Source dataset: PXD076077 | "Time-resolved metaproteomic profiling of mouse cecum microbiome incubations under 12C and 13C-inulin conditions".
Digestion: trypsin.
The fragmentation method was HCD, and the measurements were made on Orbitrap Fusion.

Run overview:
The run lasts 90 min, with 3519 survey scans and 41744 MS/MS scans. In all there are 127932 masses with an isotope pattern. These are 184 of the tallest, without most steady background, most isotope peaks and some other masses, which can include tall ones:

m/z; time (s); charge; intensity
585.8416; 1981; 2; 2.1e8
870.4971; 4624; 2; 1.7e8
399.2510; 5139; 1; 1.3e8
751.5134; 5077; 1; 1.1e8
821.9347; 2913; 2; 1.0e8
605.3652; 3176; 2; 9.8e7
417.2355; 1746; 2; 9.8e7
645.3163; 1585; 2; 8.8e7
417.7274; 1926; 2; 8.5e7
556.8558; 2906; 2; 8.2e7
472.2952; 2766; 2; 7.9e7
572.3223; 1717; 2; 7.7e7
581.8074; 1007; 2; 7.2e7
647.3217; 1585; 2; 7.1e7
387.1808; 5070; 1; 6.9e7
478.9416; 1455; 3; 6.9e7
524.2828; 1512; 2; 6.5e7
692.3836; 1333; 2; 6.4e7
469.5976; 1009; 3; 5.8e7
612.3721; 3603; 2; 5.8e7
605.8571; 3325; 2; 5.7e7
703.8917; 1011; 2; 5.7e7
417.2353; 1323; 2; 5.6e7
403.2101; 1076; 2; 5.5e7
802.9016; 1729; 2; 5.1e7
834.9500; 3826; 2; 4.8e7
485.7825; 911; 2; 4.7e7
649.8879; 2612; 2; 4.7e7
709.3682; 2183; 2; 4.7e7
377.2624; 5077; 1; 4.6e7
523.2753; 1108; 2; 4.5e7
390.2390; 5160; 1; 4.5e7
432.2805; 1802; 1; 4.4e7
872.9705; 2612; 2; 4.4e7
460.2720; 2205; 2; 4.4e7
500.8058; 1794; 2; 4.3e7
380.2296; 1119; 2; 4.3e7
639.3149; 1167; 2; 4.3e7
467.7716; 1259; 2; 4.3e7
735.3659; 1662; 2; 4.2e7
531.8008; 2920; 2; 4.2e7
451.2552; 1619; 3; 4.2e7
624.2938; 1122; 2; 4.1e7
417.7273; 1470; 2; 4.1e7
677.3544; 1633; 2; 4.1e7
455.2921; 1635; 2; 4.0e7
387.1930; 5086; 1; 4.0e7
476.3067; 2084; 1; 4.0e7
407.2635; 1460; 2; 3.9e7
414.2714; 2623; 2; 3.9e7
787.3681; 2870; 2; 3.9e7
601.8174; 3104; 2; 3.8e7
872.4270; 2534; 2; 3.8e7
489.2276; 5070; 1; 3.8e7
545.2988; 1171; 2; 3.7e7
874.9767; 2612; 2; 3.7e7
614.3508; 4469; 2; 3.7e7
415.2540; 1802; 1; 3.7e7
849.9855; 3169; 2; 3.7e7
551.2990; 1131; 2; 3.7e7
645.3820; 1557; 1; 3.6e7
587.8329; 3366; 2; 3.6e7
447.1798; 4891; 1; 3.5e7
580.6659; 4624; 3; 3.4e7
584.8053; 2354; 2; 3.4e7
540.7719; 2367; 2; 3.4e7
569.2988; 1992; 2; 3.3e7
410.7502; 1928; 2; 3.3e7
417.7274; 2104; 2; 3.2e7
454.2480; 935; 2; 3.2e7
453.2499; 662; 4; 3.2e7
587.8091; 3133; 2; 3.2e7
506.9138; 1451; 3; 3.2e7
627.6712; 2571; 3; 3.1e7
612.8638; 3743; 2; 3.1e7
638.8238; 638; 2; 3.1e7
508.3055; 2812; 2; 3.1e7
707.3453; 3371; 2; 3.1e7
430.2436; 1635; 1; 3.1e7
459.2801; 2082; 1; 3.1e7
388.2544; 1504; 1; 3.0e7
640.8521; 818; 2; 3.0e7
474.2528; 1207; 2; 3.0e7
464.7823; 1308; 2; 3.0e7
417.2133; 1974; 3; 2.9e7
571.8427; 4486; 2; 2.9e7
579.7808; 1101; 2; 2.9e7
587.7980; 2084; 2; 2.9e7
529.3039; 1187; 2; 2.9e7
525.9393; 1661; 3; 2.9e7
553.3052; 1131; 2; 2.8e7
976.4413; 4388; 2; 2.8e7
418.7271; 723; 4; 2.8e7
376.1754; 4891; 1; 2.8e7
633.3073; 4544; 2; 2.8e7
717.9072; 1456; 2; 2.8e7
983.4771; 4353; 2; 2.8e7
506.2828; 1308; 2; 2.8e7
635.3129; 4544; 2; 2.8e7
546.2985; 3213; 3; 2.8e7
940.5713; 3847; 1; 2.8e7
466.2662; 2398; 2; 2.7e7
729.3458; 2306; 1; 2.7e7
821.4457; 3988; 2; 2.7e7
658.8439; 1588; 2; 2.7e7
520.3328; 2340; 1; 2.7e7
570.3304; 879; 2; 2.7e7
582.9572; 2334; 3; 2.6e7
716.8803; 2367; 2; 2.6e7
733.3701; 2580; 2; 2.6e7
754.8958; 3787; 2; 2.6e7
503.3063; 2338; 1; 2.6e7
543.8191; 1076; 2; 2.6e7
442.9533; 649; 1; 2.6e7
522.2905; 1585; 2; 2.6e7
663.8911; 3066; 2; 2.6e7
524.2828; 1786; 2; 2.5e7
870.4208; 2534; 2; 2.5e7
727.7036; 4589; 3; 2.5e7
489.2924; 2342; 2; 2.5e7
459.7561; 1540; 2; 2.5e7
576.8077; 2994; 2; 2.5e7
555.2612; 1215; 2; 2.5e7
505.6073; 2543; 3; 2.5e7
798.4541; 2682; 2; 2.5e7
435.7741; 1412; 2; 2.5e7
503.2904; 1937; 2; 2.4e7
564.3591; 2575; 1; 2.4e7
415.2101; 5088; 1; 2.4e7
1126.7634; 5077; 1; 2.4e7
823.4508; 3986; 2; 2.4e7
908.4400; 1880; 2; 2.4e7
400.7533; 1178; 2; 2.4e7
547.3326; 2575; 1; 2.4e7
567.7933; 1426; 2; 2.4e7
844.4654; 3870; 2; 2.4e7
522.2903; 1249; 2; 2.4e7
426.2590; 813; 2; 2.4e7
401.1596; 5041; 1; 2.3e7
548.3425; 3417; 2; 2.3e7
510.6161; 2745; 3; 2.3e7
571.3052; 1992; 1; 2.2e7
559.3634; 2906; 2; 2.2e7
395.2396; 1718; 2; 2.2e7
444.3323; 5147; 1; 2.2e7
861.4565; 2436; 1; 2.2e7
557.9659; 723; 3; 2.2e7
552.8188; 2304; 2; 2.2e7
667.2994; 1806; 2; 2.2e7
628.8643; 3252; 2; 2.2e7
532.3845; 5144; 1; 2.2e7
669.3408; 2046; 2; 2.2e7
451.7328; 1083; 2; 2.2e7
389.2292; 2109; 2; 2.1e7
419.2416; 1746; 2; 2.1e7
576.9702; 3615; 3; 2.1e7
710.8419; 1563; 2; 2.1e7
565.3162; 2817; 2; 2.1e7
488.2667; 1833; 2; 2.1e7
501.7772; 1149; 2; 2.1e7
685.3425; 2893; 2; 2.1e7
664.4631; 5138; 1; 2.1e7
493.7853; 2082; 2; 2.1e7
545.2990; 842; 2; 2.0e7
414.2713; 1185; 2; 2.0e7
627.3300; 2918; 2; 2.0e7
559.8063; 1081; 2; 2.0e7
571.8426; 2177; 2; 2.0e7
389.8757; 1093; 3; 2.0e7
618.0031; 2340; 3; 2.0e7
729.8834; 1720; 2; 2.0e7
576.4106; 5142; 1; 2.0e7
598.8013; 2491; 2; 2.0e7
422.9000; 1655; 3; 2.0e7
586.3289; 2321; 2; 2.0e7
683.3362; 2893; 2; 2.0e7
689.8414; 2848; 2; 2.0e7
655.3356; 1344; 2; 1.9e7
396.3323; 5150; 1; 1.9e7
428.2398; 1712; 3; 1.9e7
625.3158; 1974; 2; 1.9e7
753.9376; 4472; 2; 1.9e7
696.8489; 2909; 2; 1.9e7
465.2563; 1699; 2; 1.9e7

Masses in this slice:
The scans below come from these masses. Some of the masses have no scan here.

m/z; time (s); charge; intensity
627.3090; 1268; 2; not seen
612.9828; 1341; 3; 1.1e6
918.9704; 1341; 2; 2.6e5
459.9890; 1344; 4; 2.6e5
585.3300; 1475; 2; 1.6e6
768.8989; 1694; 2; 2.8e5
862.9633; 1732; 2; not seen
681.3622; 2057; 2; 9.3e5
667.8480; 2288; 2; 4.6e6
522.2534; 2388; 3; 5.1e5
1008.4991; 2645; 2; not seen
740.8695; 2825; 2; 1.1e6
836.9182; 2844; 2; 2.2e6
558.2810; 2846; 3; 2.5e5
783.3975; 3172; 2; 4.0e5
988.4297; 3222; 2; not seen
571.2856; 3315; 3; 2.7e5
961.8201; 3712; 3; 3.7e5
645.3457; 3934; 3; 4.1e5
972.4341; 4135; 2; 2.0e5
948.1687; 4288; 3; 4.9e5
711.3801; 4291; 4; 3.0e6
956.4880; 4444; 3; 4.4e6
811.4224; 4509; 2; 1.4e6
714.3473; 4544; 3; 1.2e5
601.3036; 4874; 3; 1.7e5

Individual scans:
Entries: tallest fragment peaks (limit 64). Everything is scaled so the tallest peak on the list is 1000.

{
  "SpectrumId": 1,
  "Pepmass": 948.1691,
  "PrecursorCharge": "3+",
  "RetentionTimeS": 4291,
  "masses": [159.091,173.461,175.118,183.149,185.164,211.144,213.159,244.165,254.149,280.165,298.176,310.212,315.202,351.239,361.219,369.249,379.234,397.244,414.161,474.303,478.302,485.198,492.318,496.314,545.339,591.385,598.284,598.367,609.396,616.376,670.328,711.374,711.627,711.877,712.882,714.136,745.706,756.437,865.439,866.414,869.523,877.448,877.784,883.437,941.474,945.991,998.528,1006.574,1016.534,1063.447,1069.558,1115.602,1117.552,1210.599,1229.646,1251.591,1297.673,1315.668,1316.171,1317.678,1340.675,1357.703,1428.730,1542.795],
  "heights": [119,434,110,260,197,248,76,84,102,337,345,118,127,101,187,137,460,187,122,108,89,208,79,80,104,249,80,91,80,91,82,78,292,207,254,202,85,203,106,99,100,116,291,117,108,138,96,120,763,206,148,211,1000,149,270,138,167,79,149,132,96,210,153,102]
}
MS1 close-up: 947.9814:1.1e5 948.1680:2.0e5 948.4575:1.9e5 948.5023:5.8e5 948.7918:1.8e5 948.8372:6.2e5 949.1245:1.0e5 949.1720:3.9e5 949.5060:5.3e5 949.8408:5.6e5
Ranking:
#1 VLPLSVPMDGEYGLHDIHIGTPAVVGR: 0.45
#2 VLPLSVPMDGEYGLHDLHIGTPAVVGR: 0.45
Fragment ions under the best match: 175.118 is y1 | 185.164 is a2 | 213.159 is b2 | 280.165 is internal PLS-H2O | 298.176 is internal PLS | 310.212 is b3 | 397.244 is internal PLSV | 492.318 is b5-H2O | 591.385 is b6-H2O | 598.367 is y6 | 609.396 is b6 | 756.437 is y8 | 869.523 is y9 | 877.448 is y25^3 | 877.784 is y25^3 iso1 | 945.991 is y18^2 | 1006.574 is y10 | 1117.552 is y21^2 | 1210.599 is y23^2 | 1315.668 is y25^2 | 1316.171 is y25^2 iso1

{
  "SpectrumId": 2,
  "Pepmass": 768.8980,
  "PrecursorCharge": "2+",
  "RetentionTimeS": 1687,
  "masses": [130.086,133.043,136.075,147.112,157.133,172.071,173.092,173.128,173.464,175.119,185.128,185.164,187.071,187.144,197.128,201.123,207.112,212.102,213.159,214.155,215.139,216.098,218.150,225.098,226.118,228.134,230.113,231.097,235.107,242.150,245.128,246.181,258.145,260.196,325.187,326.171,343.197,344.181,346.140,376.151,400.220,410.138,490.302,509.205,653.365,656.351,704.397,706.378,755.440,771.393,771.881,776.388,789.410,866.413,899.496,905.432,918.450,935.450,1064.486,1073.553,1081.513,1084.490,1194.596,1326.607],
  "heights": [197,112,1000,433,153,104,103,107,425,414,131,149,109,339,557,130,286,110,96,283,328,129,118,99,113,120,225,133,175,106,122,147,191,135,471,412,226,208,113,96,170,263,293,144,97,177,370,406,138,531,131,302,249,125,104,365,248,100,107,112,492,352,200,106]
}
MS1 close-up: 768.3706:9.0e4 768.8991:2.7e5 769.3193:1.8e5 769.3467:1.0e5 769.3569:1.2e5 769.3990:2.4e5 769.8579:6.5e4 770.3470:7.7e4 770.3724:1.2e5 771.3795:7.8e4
Ranking:
#1 ITQIYEGTNEIQK: 0.99
Fragment ions: 130.086 is y1-NH3 | 136.075 is imm Y | 147.112 is y1 | 187.071 is internal EG | 187.144 is a2 | 197.128 is b2-H2O | 212.102 is internal TQ-H2O | 214.155 is internal QI-CO | 215.139 is b2 | 216.098 is internal TN | 230.113 is internal TQ | 242.150 is internal QI | 258.145 is y2-NH3 | 325.187 is b3-H2O | 326.171 is b3-NH3 | 343.197 is b3 | 771.393 is y7-H2O | 789.410 is y7 | 918.450 is y8 | 1064.486 is y9-NH3 | 1081.513 is y9 | 1194.596 is y10

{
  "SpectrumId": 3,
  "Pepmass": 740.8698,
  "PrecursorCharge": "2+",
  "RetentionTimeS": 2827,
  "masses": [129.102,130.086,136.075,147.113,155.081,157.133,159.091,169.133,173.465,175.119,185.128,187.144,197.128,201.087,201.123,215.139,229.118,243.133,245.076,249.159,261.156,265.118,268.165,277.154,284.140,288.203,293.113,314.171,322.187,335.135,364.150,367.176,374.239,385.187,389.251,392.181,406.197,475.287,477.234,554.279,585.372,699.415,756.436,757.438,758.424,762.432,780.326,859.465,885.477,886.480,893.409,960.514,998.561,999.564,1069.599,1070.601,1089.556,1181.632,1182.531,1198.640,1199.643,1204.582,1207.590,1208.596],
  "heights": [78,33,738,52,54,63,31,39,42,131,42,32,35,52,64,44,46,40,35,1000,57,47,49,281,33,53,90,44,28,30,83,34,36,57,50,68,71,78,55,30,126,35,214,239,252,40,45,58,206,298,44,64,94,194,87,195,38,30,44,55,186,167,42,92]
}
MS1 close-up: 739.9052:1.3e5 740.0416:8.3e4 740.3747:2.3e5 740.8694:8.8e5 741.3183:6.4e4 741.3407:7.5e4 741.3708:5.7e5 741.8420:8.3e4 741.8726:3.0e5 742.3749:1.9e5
Ranking:
#1 YIDETTPWTLNK: 0.99
Fragment ions: 129.102 is y1-H2O | 130.086 is y1-NH3 | 136.075 is imm Y | 147.113 is y1 | 159.091 is imm W | 187.144 is internal TL-CO | 197.128 is internal TL-H2O | 201.123 is internal ID-CO | 215.139 is internal TL | 229.118 is internal ID | 245.076 is internal DE | 249.159 is a2 | 261.156 is y2 | 277.154 is b2 | 284.140 is internal PW | 367.176 is internal TPW-H2O | 374.239 is y3 | 385.187 is internal TPW | 392.181 is b3 | 475.287 is y4 | 758.424 is y6 | 859.465 is y7 | 960.514 is y8 | 1089.556 is y9 | 1204.582 is y10

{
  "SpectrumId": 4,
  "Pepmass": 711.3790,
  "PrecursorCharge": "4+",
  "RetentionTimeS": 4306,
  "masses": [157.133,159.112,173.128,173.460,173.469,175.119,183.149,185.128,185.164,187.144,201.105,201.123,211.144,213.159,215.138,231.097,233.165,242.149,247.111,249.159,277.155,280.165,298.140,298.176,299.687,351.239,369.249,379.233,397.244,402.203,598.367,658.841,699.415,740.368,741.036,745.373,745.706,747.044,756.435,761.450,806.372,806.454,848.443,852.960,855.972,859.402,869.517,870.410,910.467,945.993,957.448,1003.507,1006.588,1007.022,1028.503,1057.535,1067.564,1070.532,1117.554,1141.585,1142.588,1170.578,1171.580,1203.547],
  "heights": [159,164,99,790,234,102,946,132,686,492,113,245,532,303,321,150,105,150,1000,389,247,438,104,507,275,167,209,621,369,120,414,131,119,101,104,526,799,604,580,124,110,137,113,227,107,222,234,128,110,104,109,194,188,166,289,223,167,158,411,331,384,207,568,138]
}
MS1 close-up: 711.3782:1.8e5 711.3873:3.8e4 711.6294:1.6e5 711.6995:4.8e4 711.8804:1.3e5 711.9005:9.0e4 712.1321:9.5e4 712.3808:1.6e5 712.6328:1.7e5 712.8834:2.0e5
Ranking:
#1 VLPLSVPMDGEYGLHDIHIGTPAVVGR: 0.45
#2 VLPLSVPMDGEYGLHDLHIGTPAVVGR: 0.45
Fragment ions under the best match: 175.119 is y1 | 185.164 is a2 | 213.159 is b2 | 280.165 is internal PLS-H2O | 298.176 is internal PLS | 299.687 is y6^2 | 397.244 is internal PLSV | 598.367 is y6 | 699.415 is y7 | 745.373 is y21^3 | 745.706 is y21^3 iso1 | 756.435 is y8 | 852.960 is y16^2 | 869.517 is y9 | 945.993 is y18^2 | 1003.507 is y19^2 | 1117.554 is y21^2

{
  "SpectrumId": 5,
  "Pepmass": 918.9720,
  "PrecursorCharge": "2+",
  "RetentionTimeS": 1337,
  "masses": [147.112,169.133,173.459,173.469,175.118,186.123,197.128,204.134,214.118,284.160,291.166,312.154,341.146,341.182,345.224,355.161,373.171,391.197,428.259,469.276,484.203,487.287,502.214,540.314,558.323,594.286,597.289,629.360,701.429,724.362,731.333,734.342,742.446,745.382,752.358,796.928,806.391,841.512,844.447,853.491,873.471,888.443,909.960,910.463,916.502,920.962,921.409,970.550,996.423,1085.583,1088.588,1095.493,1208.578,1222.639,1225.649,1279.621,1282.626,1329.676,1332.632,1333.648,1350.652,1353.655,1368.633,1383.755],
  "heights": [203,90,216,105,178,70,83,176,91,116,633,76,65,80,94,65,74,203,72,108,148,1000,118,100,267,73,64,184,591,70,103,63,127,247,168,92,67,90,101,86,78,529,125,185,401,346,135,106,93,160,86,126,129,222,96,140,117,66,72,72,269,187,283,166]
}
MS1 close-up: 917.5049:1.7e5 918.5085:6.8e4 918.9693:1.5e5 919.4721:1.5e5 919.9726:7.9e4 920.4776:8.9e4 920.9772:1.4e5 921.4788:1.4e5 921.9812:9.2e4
Ranking:
#1 EDKELHDEVIAAPVSGK: 0.99
Fragment ions: 147.112 is y1 | 169.133 is internal PV-CO | 186.123 is y2-H2O | 197.128 is internal PV | 204.134 is y2 | 284.160 is internal PVS | 291.166 is y3 | 341.182 is internal PVSG | 355.161 is b3-H2O | 373.171 is b3 | 469.276 is y5-H2O | 484.203 is b4-H2O | 487.287 is y5 | 502.214 is b4 | 540.314 is y6-H2O | 558.323 is y6 | 597.289 is b5-H2O | 629.360 is y7 | 724.362 is a6 | 734.342 is b6-H2O | 742.446 is y8 | 752.358 is b6 | 796.928 is y15^2 | 841.512 is y9 | 909.960 is prec-H2O^2 | 910.463 is prec-NH3^2 | 970.550 is y10 | 996.423 is b8 | 1085.583 is y11 | 1095.493 is b9 | 1208.578 is b10 | 1222.639 is y12 | 1279.621 is b11 | 1332.632 is b12-H2O | 1350.652 is b12

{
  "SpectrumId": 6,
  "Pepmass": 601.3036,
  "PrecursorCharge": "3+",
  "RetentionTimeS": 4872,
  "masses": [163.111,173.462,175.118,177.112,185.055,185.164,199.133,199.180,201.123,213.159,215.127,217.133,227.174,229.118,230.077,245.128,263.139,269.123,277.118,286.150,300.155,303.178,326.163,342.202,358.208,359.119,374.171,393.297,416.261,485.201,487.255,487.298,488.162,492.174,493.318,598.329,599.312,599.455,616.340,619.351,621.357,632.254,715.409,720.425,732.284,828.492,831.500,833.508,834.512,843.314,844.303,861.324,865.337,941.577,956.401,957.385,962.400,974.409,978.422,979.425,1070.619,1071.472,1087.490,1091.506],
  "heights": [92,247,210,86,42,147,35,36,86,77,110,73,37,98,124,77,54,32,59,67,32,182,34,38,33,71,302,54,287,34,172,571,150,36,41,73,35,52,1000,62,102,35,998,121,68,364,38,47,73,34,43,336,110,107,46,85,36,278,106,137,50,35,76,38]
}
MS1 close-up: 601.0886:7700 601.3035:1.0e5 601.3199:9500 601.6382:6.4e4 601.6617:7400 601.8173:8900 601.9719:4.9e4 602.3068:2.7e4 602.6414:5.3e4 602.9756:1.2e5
Ranking:
#1 N(+0.98)NEEPFEILVEAIQR: 0.65
#2 NN(+0.98)EEPFEILVEAIQR: 0.35
Fragment ions under the best match: 175.118 is y1 | 185.164 is internal LV-CO | 199.180 is internal IL-CO | 201.123 is internal VE-CO | 213.159 is internal LV | 217.133 is internal PF-CO | 227.174 is internal IL | 229.118 is internal VE | 230.077 is b2 | 245.128 is internal PF | 277.118 is internal FE | 286.150 is y2-NH3 | 300.155 is internal VEA | 303.178 is y2 | 342.202 is internal LVE | 358.208 is y6^2 | 359.119 is b3 | 374.171 is internal EPF | 416.261 is y3 | 487.255 is internal PFEI | 487.298 is y4 | 488.162 is b4 | 598.329 is y5-H2O | 599.312 is y5-NH3 | 616.340 is y5 | 715.409 is y6 | 732.284 is b6 | 828.492 is y7 | 843.314 is b7-H2O | 844.303 is b7-NH3 | 861.324 is b7 | 941.577 is y8 | 956.401 is b8-H2O | 957.385 is b8-NH3 | 974.409 is b8 | 1070.619 is y9 | 1087.490 is b9

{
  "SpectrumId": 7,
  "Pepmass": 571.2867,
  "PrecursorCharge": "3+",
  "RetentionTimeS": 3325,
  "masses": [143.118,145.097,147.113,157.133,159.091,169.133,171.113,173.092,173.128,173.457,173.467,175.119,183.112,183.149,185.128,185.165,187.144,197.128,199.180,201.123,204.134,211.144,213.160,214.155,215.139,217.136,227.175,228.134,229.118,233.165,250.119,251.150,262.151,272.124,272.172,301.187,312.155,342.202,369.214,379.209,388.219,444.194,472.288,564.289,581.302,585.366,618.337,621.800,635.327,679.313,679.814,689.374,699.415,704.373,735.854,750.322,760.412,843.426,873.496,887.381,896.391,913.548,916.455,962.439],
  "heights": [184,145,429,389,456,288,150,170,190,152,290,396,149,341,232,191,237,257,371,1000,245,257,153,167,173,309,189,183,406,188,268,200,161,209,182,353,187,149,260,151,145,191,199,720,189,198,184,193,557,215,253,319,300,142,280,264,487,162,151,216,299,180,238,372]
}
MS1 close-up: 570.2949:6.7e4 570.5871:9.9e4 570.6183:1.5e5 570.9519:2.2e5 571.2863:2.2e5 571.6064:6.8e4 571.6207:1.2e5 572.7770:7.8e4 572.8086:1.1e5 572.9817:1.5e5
Ranking:
#1 QLIDLLEHC(+57.02)AQESR: 0.90
Fragment ions: 175.119 is y1 | 214.155 is a2 | 262.151 is y2 | 444.194 is y7^2 | 621.800 is y10^2 | 679.313 is y11^2 | 679.814 is y11^2 iso1 | 735.854 is y12^2 | 750.322 is y6 | 887.381 is y7

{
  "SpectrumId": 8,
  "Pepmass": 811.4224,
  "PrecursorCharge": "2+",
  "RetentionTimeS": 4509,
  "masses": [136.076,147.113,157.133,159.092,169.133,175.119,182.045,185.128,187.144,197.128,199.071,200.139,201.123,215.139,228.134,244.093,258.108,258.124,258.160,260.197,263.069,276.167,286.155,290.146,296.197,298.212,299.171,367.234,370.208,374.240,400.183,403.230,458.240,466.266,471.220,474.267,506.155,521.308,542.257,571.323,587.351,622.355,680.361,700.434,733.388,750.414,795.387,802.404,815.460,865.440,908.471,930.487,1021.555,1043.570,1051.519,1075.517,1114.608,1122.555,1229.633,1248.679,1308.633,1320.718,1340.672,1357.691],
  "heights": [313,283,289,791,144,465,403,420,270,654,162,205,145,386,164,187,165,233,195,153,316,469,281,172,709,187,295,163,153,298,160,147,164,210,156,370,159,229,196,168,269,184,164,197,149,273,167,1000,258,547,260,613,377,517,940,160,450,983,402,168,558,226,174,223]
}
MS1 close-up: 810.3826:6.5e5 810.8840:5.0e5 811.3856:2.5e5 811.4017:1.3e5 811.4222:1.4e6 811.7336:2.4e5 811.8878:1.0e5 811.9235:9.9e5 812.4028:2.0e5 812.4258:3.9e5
Ranking:
#1 LTVWAWDQTFNIK: 0.99
Fragment ions: 147.113 is y1 | 159.092 is imm W | 187.144 is a2 | 197.128 is b2-H2O | 200.139 is internal NI-CO | 201.123 is internal TV | 215.139 is b2 | 228.134 is internal NI | 244.093 is internal DQ | 258.124 is internal WA | 258.160 is internal VW-CO | 260.197 is y2 | 286.155 is internal VW | 296.197 is b3-H2O | 374.240 is y3 | 458.240 is internal TVWA | 521.308 is y4 | 571.323 is b5 | 622.355 is y5 | 733.388 is y6-NH3 | 750.414 is y6 | 865.440 is y7 | 1051.519 is y8 | 1122.555 is y9 | 1308.633 is y10

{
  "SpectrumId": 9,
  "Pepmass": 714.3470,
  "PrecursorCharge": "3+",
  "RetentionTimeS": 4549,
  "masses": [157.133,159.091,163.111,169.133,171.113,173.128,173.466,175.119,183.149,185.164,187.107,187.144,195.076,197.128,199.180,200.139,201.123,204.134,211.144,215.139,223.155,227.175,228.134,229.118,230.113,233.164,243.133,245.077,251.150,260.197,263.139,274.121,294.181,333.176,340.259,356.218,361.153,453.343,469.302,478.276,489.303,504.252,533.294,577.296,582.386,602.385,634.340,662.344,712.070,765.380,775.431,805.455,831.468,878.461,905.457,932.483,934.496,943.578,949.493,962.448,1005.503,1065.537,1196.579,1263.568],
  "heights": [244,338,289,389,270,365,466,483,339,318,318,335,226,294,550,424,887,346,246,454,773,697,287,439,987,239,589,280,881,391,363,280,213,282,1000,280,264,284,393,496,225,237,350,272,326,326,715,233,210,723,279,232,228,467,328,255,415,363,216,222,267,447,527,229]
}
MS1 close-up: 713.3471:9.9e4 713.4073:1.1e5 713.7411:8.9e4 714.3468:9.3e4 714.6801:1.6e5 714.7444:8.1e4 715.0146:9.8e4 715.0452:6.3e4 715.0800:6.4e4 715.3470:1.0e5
Ranking:
#1 LGAGAFVC(+57.02)GEETALMTSIEGK: 0.90
Fragment ions: 171.113 is b2 | 187.107 is y2-NH3 | 204.134 is y2 | 333.176 is y3 | 533.294 is y5 | 634.340 is y6 | 765.380 is y7 | 878.461 is y8 | 932.483 is y9-NH3 | 949.493 is y9 | 962.448 is b10 | 1263.568 is b13

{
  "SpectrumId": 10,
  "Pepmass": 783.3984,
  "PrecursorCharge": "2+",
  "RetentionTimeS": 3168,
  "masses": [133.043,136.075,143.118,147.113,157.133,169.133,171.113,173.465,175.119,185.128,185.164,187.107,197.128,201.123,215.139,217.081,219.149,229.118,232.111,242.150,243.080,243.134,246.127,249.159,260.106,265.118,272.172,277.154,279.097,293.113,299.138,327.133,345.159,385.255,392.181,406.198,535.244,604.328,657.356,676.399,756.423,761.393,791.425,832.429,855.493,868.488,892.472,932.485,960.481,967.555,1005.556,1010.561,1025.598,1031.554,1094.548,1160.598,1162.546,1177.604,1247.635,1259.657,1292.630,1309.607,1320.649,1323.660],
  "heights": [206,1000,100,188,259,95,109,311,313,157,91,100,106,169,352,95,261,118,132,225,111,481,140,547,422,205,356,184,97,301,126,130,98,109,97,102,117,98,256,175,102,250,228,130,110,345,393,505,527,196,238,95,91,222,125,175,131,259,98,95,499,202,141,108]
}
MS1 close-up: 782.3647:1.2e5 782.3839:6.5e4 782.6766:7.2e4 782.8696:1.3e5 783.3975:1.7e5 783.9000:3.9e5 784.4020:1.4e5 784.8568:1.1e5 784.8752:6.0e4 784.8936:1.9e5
Ranking: not identified

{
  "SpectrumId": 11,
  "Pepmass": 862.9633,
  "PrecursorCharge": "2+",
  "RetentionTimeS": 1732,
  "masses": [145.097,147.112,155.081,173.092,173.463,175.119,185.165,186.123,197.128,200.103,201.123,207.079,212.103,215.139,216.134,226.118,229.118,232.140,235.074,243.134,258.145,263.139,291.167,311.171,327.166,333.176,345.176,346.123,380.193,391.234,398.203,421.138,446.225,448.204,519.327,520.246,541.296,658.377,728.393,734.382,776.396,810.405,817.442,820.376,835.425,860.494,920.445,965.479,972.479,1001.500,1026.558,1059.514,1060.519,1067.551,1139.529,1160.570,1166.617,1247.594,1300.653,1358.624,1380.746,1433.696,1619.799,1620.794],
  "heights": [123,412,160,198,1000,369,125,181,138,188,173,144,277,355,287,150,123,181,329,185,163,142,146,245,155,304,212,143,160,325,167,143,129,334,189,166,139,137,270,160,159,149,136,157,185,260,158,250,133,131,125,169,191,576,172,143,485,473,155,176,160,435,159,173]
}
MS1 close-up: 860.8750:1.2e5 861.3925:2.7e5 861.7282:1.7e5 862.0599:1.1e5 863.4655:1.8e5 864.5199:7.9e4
Ranking:
#1 SKETIVGFQTDKPFK: 0.99
Fragment ions: 147.112 is y1 | 216.134 is b2 | 327.166 is b3-H2O | 345.176 is b3 | 391.234 is y3 | 446.225 is b4 | 519.327 is y4 | 541.296 is b5-H2O | 658.377 is b6 | 1067.551 is y9 | 1166.617 is y10 | 1380.746 is y12

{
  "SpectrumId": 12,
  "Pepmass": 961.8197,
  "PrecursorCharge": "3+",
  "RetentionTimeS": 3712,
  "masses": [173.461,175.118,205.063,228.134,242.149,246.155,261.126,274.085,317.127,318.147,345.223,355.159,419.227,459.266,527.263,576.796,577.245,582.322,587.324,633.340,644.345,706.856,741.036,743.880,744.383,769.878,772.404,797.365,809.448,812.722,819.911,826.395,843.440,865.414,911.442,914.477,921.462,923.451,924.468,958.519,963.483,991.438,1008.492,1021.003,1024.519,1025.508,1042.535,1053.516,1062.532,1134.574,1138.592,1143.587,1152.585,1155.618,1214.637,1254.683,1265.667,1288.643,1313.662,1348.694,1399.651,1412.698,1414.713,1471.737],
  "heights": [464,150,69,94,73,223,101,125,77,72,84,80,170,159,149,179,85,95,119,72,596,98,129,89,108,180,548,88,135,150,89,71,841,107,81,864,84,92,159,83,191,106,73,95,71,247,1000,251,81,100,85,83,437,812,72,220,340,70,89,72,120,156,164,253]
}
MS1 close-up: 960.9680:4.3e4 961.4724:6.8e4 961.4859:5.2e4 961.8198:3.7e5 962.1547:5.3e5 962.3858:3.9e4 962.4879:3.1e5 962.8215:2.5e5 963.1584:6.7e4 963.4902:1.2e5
Ranking:
#1 AGVKPEQVDEVLM(+15.99)GC(+57.02)VIQAAQGQNVAR: 0.99
Fragment ions: 175.118 is y1 | 205.063 is internal M(+15.99)G | 228.134 is b3 | 242.149 is internal IQ | 246.155 is y2 | 261.126 is internal LM(+15.99) | 317.127 is internal GC(+57.02)V | 318.147 is internal LM(+15.99)G | 345.223 is y3 | 355.159 is internal PEQ | 459.266 is y4 | 527.263 is b10^2 | 576.796 is b11^2 | 582.322 is b6 | 587.324 is y5 | 633.340 is b12^2 | 644.345 is y6 | 706.856 is b13^2 | 772.404 is y7 | 809.448 is b8 | 843.440 is y8 | 914.477 is y9 | 921.462 is b17^2 | 924.468 is b9 | 1021.003 is b19^2 | 1025.508 is y10-NH3 | 1042.535 is y10 | 1053.516 is b10 | 1134.574 is b11-H2O | 1138.592 is y11-NH3 | 1152.585 is b11 | 1155.618 is y11 | 1254.683 is y12 | 1265.667 is b12 | 1412.698 is b13 | 1414.713 is y13 | 1471.737 is y14

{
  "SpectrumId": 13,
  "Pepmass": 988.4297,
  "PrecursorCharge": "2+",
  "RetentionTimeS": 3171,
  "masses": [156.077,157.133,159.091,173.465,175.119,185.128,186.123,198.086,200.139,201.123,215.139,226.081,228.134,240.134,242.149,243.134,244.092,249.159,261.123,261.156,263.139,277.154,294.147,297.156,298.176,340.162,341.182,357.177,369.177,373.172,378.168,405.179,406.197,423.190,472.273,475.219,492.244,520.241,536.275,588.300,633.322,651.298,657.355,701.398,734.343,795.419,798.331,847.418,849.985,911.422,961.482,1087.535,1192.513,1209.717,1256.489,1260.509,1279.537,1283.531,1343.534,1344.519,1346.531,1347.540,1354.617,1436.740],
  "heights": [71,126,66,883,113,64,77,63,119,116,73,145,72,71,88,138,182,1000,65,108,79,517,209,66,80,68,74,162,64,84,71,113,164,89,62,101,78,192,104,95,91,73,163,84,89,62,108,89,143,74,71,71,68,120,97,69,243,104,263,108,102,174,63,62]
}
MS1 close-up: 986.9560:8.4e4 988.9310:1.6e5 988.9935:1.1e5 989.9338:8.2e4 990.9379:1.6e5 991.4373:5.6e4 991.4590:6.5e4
Ranking:
#1 YIENISDDDIM(+15.99)DLEM(+15.99)K: 0.99
Fragment ions: 249.159 is a2 | 277.154 is b2 | 294.147 is y2 | 357.177 is internal IEN | 405.179 is y3-H2O | 406.197 is b3 | 423.190 is y3 | 472.273 is y4-CH4SO | 492.244 is a4 | 520.241 is b4 | 536.275 is y4 | 633.322 is b5 | 651.298 is y5 | 734.343 is y6-CH4SO | 798.331 is y6 | 847.418 is y7-CH4SO | 911.422 is y7 | 1256.489 is y10 | 1279.537 is y11-CH4SO | 1343.534 is y11

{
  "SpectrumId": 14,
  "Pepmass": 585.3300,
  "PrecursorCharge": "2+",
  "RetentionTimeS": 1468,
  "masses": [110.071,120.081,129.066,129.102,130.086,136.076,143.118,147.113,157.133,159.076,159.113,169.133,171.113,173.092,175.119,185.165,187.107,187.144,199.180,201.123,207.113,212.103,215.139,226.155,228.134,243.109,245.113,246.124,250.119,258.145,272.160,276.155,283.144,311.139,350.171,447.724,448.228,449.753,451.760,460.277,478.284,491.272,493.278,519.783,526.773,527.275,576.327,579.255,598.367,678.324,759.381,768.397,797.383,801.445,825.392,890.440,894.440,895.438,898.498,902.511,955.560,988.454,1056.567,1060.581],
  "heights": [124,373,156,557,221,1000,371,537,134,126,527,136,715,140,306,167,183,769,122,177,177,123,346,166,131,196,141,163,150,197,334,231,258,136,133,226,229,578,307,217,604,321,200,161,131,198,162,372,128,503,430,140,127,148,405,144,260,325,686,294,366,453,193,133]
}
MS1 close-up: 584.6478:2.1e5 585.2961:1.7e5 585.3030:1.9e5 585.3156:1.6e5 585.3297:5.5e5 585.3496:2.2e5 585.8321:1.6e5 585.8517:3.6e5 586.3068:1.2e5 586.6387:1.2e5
Ranking:
#1 IGTPNNIAIEK: 0.99
Fragment ions: 129.102 is y1-H2O | 130.086 is y1-NH3 | 143.118 is a2 | 147.113 is y1 | 171.113 is b2 | 258.145 is y2-H2O | 272.160 is b3 | 276.155 is y2 | 449.753 is y8^2 | 460.277 is y4 | 491.272 is y9-H2O^2 | 519.783 is y10-H2O^2 | 576.327 is prec-H2O^2 | 801.445 is y7 | 898.498 is y8 | 1056.567 is y10

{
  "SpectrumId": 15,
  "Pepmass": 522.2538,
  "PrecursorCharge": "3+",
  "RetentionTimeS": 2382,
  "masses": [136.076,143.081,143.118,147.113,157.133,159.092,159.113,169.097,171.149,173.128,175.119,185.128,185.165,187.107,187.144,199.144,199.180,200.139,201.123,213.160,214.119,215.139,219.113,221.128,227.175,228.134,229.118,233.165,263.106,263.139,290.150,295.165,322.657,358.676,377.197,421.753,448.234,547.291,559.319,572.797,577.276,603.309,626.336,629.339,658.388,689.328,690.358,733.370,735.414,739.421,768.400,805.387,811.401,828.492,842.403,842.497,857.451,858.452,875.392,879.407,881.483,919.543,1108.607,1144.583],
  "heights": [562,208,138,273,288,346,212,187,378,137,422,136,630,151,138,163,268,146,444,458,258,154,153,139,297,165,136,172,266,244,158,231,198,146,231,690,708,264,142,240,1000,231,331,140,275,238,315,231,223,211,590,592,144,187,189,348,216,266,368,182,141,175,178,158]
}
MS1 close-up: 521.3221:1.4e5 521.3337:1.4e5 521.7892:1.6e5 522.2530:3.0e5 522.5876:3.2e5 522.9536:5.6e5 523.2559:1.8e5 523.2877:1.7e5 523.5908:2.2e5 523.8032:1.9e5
Ranking:
#1 M(+15.99)KDLNAADIEAAMR: 0.99
Fragment ions: 175.119 is y1 | 377.197 is y3 | 448.234 is y4 | 577.276 is y5 | 689.328 is b6 | 690.358 is y6 | 805.387 is y7 | 875.392 is b8

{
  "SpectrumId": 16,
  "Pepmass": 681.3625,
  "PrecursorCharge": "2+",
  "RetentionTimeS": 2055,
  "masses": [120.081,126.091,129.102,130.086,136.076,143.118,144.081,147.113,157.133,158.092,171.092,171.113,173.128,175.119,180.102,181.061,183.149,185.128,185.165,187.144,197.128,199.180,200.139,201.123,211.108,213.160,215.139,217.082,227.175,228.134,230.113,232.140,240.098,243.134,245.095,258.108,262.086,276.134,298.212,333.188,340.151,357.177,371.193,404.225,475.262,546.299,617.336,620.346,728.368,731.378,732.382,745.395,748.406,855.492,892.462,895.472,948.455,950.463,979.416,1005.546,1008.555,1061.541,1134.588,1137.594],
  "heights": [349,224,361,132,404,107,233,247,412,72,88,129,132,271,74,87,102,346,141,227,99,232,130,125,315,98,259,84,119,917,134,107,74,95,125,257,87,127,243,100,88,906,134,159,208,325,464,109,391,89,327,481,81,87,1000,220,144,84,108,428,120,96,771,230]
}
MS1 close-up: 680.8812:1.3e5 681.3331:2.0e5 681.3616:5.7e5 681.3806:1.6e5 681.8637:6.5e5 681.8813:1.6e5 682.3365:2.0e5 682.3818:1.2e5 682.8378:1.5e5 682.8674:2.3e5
Ranking:
#1 VQEIFQAAAATGR: 0.99
Fragment ions: 120.081 is imm F | 158.092 is y1-NH3 | 175.119 is y1 | 200.139 is a2 | 211.108 is b2-NH3 | 215.139 is internal EI-CO | 228.134 is b2 | 230.113 is internal ATG | 232.140 is y2 | 240.098 is internal QE-H2O | 243.134 is internal EI | 258.108 is internal QE | 276.134 is internal FQ | 333.188 is y3 | 340.151 is b3-NH3 | 357.177 is b3 | 371.193 is internal QEI | 404.225 is y4 | 475.262 is y5 | 546.299 is y6 | 728.368 is b6-NH3 | 745.395 is b6 | 892.462 is y9 | 1005.546 is y10 | 1134.588 is y11

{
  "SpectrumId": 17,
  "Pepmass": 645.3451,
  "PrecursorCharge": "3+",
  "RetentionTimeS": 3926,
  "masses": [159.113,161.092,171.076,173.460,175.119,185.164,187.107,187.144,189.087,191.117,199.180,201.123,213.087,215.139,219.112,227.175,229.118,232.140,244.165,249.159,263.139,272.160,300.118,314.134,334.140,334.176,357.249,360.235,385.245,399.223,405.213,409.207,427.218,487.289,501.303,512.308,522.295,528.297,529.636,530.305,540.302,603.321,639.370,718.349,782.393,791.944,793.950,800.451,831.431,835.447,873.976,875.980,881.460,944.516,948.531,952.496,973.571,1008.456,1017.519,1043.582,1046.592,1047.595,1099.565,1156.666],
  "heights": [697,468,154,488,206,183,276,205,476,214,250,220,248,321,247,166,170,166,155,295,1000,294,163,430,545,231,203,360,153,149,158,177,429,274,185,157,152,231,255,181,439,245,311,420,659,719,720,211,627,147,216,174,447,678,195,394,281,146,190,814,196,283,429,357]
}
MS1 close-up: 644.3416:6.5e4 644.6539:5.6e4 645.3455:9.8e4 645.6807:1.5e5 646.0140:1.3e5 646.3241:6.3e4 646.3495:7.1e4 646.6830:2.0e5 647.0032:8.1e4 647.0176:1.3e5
Ranking:
#1 TSYPDTLIVILDQDKGR: 0.99
Fragment ions: 161.092 is a2 | 171.076 is b2-H2O | 175.119 is y1 | 189.087 is b2 | 232.140 is y2 | 314.134 is internal PDT | 334.140 is b3-H2O | 360.235 is y3 | 427.218 is internal PDTL | 522.295 is y9^2 | 528.297 is y14^3 | 540.302 is internal PDTLI | 603.321 is y5 | 639.370 is internal PDTLIV | 718.349 is y6 | 791.944 is y14^2 | 831.431 is y7 | 944.516 is y8 | 1043.582 is y9 | 1156.666 is y10

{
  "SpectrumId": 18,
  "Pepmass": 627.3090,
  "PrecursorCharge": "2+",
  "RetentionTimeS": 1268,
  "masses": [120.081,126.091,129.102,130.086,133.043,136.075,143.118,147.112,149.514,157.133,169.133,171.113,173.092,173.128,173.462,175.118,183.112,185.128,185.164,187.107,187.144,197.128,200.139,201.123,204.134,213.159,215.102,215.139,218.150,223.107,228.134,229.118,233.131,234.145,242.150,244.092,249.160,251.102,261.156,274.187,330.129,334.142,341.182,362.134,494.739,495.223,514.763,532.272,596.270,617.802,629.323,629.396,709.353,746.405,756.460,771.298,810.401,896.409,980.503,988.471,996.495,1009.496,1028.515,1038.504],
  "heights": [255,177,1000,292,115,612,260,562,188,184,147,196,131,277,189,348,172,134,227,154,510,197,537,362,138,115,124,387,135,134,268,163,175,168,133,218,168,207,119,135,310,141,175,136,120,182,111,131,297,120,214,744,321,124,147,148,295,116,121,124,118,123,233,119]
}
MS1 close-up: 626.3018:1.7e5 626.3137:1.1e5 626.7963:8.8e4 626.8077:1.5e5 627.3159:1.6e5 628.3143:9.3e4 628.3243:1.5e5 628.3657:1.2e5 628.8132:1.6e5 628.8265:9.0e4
Ranking:
#1 VDDLTITGGM(+15.99)SK with an M+1 precursor: 0.99
Fragment ions: 129.102 is y1-H2O | 130.086 is y1-NH3 | 147.112 is y1 | 187.107 is a2 | 215.102 is b2 | 234.145 is y2 | 330.129 is b3 | 495.223 is y5 | 532.272 is y6-CH4SO | 596.270 is y6 | 617.802 is prec-H2O^2 | 709.353 is y7 | 746.405 is y8-CH4SO | 810.401 is y8 | 1038.504 is y10

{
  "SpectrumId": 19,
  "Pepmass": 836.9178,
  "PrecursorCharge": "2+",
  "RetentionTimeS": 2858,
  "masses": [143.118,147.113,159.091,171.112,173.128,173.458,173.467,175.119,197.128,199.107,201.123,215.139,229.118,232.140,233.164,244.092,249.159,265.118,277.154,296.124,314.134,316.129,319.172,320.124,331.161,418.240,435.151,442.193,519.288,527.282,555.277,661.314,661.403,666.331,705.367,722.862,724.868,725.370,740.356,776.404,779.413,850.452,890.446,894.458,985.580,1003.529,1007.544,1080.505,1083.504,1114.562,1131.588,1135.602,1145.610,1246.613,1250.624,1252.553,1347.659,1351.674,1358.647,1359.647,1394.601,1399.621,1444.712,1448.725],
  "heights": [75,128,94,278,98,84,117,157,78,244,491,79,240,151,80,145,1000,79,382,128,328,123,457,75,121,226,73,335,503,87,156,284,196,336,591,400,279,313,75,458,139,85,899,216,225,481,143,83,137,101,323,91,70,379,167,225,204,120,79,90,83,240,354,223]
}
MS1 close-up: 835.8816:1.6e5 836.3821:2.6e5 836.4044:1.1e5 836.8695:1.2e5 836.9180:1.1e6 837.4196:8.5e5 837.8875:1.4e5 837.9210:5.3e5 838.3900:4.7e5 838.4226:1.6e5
Ranking:
#1 VEPTDQLNAWTVSGR: 0.99
Fragment ions: 159.091 is imm W | 171.112 is internal PT-CO | 175.119 is y1 | 199.107 is internal PT | 201.123 is a2 | 229.118 is b2 | 232.140 is y2 | 244.092 is internal DQ | 296.124 is internal PTD-H2O | 314.134 is internal PTD | 319.172 is y3 | 418.240 is y4 | 442.193 is internal PTDQ | 519.288 is y5 | 555.277 is internal PTDQL | 705.367 is y6 | 722.862 is y13^2 | 776.404 is y7 | 890.446 is y8 | 1003.529 is y9 | 1114.562 is y10-NH3 | 1131.588 is y10 | 1246.613 is y11 | 1347.659 is y12 | 1444.712 is y13

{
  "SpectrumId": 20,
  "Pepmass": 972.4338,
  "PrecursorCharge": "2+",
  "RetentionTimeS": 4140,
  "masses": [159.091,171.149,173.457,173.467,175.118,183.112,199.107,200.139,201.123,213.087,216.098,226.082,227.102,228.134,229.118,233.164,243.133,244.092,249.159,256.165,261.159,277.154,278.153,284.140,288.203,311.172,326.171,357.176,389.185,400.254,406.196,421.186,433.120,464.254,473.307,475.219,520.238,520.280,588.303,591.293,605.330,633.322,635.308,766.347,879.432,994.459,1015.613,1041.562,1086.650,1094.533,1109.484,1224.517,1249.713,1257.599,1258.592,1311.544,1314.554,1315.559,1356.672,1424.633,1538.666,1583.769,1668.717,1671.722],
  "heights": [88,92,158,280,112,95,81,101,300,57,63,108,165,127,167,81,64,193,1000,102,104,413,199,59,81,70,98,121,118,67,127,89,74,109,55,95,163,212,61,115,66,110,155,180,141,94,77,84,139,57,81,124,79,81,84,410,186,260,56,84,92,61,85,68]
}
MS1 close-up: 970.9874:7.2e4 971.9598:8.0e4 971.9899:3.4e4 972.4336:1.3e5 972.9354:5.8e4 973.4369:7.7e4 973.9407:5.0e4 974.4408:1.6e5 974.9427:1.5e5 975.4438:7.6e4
Relative to scan 13, the neutral mass is about 31.99 Da lighter. The peaks in common include that scan's b2, b3, b4 and b5. Shifted by that mass: that scan's y6 to 766.347, y7 to 879.432, y10 to 1224.517, y11 to 1311.544.
Ranking:
#1 YIENISDDDIMDLEMK: 0.99
Fragment ions: 183.112 is internal IS-H2O | 200.139 is internal NI-CO | 201.123 is internal IS | 216.098 is internal EN-CO | 226.082 is internal EN-H2O | 228.134 is internal NI | 229.118 is internal DI | 243.133 is internal IE | 244.092 is internal EN | 249.159 is a2 | 277.154 is b2 | 278.153 is y2 | 357.176 is internal IEN | 389.185 is y3-H2O | 406.196 is b3 | 433.120 is internal SDDD | 520.238 is b4 | 520.280 is y4 | 605.330 is a5 | 633.322 is b5 | 635.308 is y5 | 766.347 is y6 | 879.432 is y7 | 994.459 is y8 | 1109.484 is y9 | 1224.517 is y10 | 1311.544 is y11 | 1424.633 is y12 | 1538.666 is y13

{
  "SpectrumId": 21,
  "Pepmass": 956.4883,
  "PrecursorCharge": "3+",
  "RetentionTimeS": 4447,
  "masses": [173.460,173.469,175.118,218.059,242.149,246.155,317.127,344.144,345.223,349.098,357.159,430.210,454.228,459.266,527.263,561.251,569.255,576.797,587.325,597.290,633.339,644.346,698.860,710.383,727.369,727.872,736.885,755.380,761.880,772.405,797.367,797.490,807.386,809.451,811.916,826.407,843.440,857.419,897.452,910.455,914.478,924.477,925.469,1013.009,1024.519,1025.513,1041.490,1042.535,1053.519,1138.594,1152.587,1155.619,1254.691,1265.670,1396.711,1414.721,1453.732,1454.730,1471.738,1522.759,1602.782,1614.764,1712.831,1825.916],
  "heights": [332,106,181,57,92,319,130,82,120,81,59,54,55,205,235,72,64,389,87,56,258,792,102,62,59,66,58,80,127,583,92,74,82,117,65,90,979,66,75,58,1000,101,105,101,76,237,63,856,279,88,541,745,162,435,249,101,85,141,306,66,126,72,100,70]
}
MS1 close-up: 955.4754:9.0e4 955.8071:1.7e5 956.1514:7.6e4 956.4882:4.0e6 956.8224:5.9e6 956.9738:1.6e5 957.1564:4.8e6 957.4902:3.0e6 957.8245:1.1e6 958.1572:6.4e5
Compared with scan 12, this peptide measures about 15.99 Da lighter. Recurring here: scan 12's y7, y8, y9, y10, y11, y12, y13 and y14. Moved by the same mass, divided by the ion's charge: scan 12's b13 to 1396.711, b13^2 to 698.860, b19^2 to 1013.009.
Ranking:
#1 AGVKPEQVDEVLMGC(+57.02)VIQAAQGQNVAR: 0.99
Fragment ions: 175.118 is y1 | 218.059 is internal GC(+57.02) | 242.149 is internal IQ | 246.155 is y2 | 317.127 is internal GC(+57.02)V | 344.144 is internal VDE | 345.223 is y3 | 349.098 is internal MGC(+57.02) | 430.210 is internal GC(+57.02)VI | 454.228 is b9-NH3^2 | 459.266 is y4 | 527.263 is b10^2 | 569.255 is internal PEQVD | 576.797 is b11^2 | 587.325 is y5 | 633.339 is b12^2 | 644.346 is y6 | 698.860 is b13^2 | 710.383 is b7 | 727.369 is b14^2 | 727.872 is b14^2 iso1 | 755.380 is y7-NH3 | 772.405 is y7 | 807.386 is b15^2 | 809.451 is b8 | 826.407 is y8-NH3 | 843.440 is y8 | 897.452 is y9-NH3 | 914.478 is y9 | 924.477 is b9 | 1013.009 is b19^2 | 1025.513 is y10-NH3 | 1042.535 is y10 | 1053.519 is b10 | 1138.594 is y11-NH3 | 1152.587 is b11 | 1155.619 is y11 | 1254.691 is y12 | 1265.670 is b12 | 1396.711 is b13 | 1414.721 is y13 | 1453.732 is b14 | 1454.730 is b14 iso1 | 1471.738 is y14 | 1602.782 is y15 | 1712.831 is b16 | 1825.916 is b17

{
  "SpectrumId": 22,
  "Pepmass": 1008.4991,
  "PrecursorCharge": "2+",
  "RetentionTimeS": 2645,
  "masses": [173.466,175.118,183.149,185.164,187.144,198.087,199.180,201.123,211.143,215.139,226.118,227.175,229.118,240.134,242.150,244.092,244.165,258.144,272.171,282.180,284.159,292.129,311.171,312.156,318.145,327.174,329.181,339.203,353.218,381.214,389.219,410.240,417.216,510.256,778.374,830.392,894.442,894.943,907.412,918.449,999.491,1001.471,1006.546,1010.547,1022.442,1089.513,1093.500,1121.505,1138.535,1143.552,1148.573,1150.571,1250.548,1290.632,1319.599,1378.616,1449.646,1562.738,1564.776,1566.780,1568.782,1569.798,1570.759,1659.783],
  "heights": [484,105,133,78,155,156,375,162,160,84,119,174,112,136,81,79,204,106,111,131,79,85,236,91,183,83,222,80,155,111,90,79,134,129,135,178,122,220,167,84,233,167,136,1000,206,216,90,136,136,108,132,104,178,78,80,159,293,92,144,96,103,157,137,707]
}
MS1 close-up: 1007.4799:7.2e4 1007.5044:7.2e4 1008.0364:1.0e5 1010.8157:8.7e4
Ranking:
#1 EVKPLAQEVDETEEFPR: 0.99
Fragment ions: 175.118 is y1 | 201.123 is a2 | 229.118 is b2 | 272.171 is y2 | 282.180 is internal PLA | 339.203 is b3-H2O | 410.240 is internal PLAQ | 778.374 is y6 | 830.392 is y14^2 | 894.442 is y15^2 | 894.943 is y15^2 iso1 | 907.412 is y7 | 999.491 is prec-H2O^2 | 1022.442 is y8 | 1121.505 is y9 | 1250.548 is y10 | 1378.616 is y11 | 1449.646 is y12 | 1562.738 is y13 | 1659.783 is y14

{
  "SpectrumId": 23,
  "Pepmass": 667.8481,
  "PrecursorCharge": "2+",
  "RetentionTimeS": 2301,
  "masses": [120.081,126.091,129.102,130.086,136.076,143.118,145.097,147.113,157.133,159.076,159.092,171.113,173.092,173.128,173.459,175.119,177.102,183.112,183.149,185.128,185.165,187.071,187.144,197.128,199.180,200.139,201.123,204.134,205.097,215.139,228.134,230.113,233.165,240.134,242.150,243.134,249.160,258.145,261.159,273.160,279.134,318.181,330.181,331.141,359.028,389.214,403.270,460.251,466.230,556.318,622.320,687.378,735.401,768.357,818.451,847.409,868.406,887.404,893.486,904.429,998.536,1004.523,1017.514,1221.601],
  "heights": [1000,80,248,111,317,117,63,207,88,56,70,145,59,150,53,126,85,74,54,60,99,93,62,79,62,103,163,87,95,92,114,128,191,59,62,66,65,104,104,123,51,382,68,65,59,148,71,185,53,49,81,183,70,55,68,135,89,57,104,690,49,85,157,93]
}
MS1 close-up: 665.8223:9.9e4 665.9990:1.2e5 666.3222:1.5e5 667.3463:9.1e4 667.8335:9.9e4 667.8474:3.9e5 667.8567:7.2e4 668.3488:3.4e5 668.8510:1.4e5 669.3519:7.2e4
Ranking:
#1 IGFIGC(+57.02)GGIANQK: 0.99
Fragment ions: 120.081 is imm F | 129.102 is y1-H2O | 130.086 is y1-NH3 | 143.118 is a2 | 147.113 is y1 | 157.133 is internal IA-CO | 171.113 is b2 | 177.102 is internal GF-CO | 185.128 is internal IA | 205.097 is internal GF | 228.134 is internal GGI | 233.165 is internal FI-CO | 242.150 is internal GIA | 258.145 is y2-NH3 | 261.159 is internal FI | 318.181 is b3 | 331.141 is internal IGC(+57.02) | 389.214 is y3 | 460.251 is y4 | 687.378 is y7 | 847.409 is y8 | 887.404 is y9-NH3 | 904.429 is y9 | 1017.514 is y10 | 1221.601 is y12

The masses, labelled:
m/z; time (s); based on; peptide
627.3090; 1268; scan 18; VDDLTITGGM(+15.99)SK with an M+1 precursor
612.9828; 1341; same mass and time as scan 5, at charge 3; EDKELHDEVIAAPVSGK
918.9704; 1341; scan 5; EDKELHDEVIAAPVSGK
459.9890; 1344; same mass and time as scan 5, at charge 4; EDKELHDEVIAAPVSGK
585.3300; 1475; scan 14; IGTPNNIAIEK
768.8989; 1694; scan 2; ITQIYEGTNEIQK
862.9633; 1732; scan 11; SKETIVGFQTDKPFK
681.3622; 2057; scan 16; VQEIFQAAAATGR
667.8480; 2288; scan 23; IGFIGC(+57.02)GGIANQK
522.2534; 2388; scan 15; M(+15.99)KDLNAADIEAAMR
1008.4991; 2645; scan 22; EVKPLAQEVDETEEFPR
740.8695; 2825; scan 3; YIDETTPWTLNK
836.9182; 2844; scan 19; VEPTDQLNAWTVSGR
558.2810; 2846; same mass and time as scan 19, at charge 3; VEPTDQLNAWTVSGR
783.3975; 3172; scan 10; unlabelled
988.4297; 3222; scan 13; YIENISDDDIM(+15.99)DLEM(+15.99)K
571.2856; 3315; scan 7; QLIDLLEHC(+57.02)AQESR
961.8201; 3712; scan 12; AGVKPEQVDEVLM(+15.99)GC(+57.02)VIQAAQGQNVAR
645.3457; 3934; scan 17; TSYPDTLIVILDQDKGR
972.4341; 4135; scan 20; YIENISDDDIMDLEMK
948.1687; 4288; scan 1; VLPLSVPMDGEYGLHDIHIGTPAVVGR (I or L uncertain)
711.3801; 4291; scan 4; VLPLSVPMDGEYGLHDIHIGTPAVVGR (I or L uncertain)
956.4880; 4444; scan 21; AGVKPEQVDEVLMGC(+57.02)VIQAAQGQNVAR
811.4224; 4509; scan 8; LTVWAWDQTFNIK
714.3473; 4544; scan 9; LGAGAFVC(+57.02)GEETALMTSIEGK
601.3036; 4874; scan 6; N(+0.98)NEEPFEILVEAIQR (site uncertain)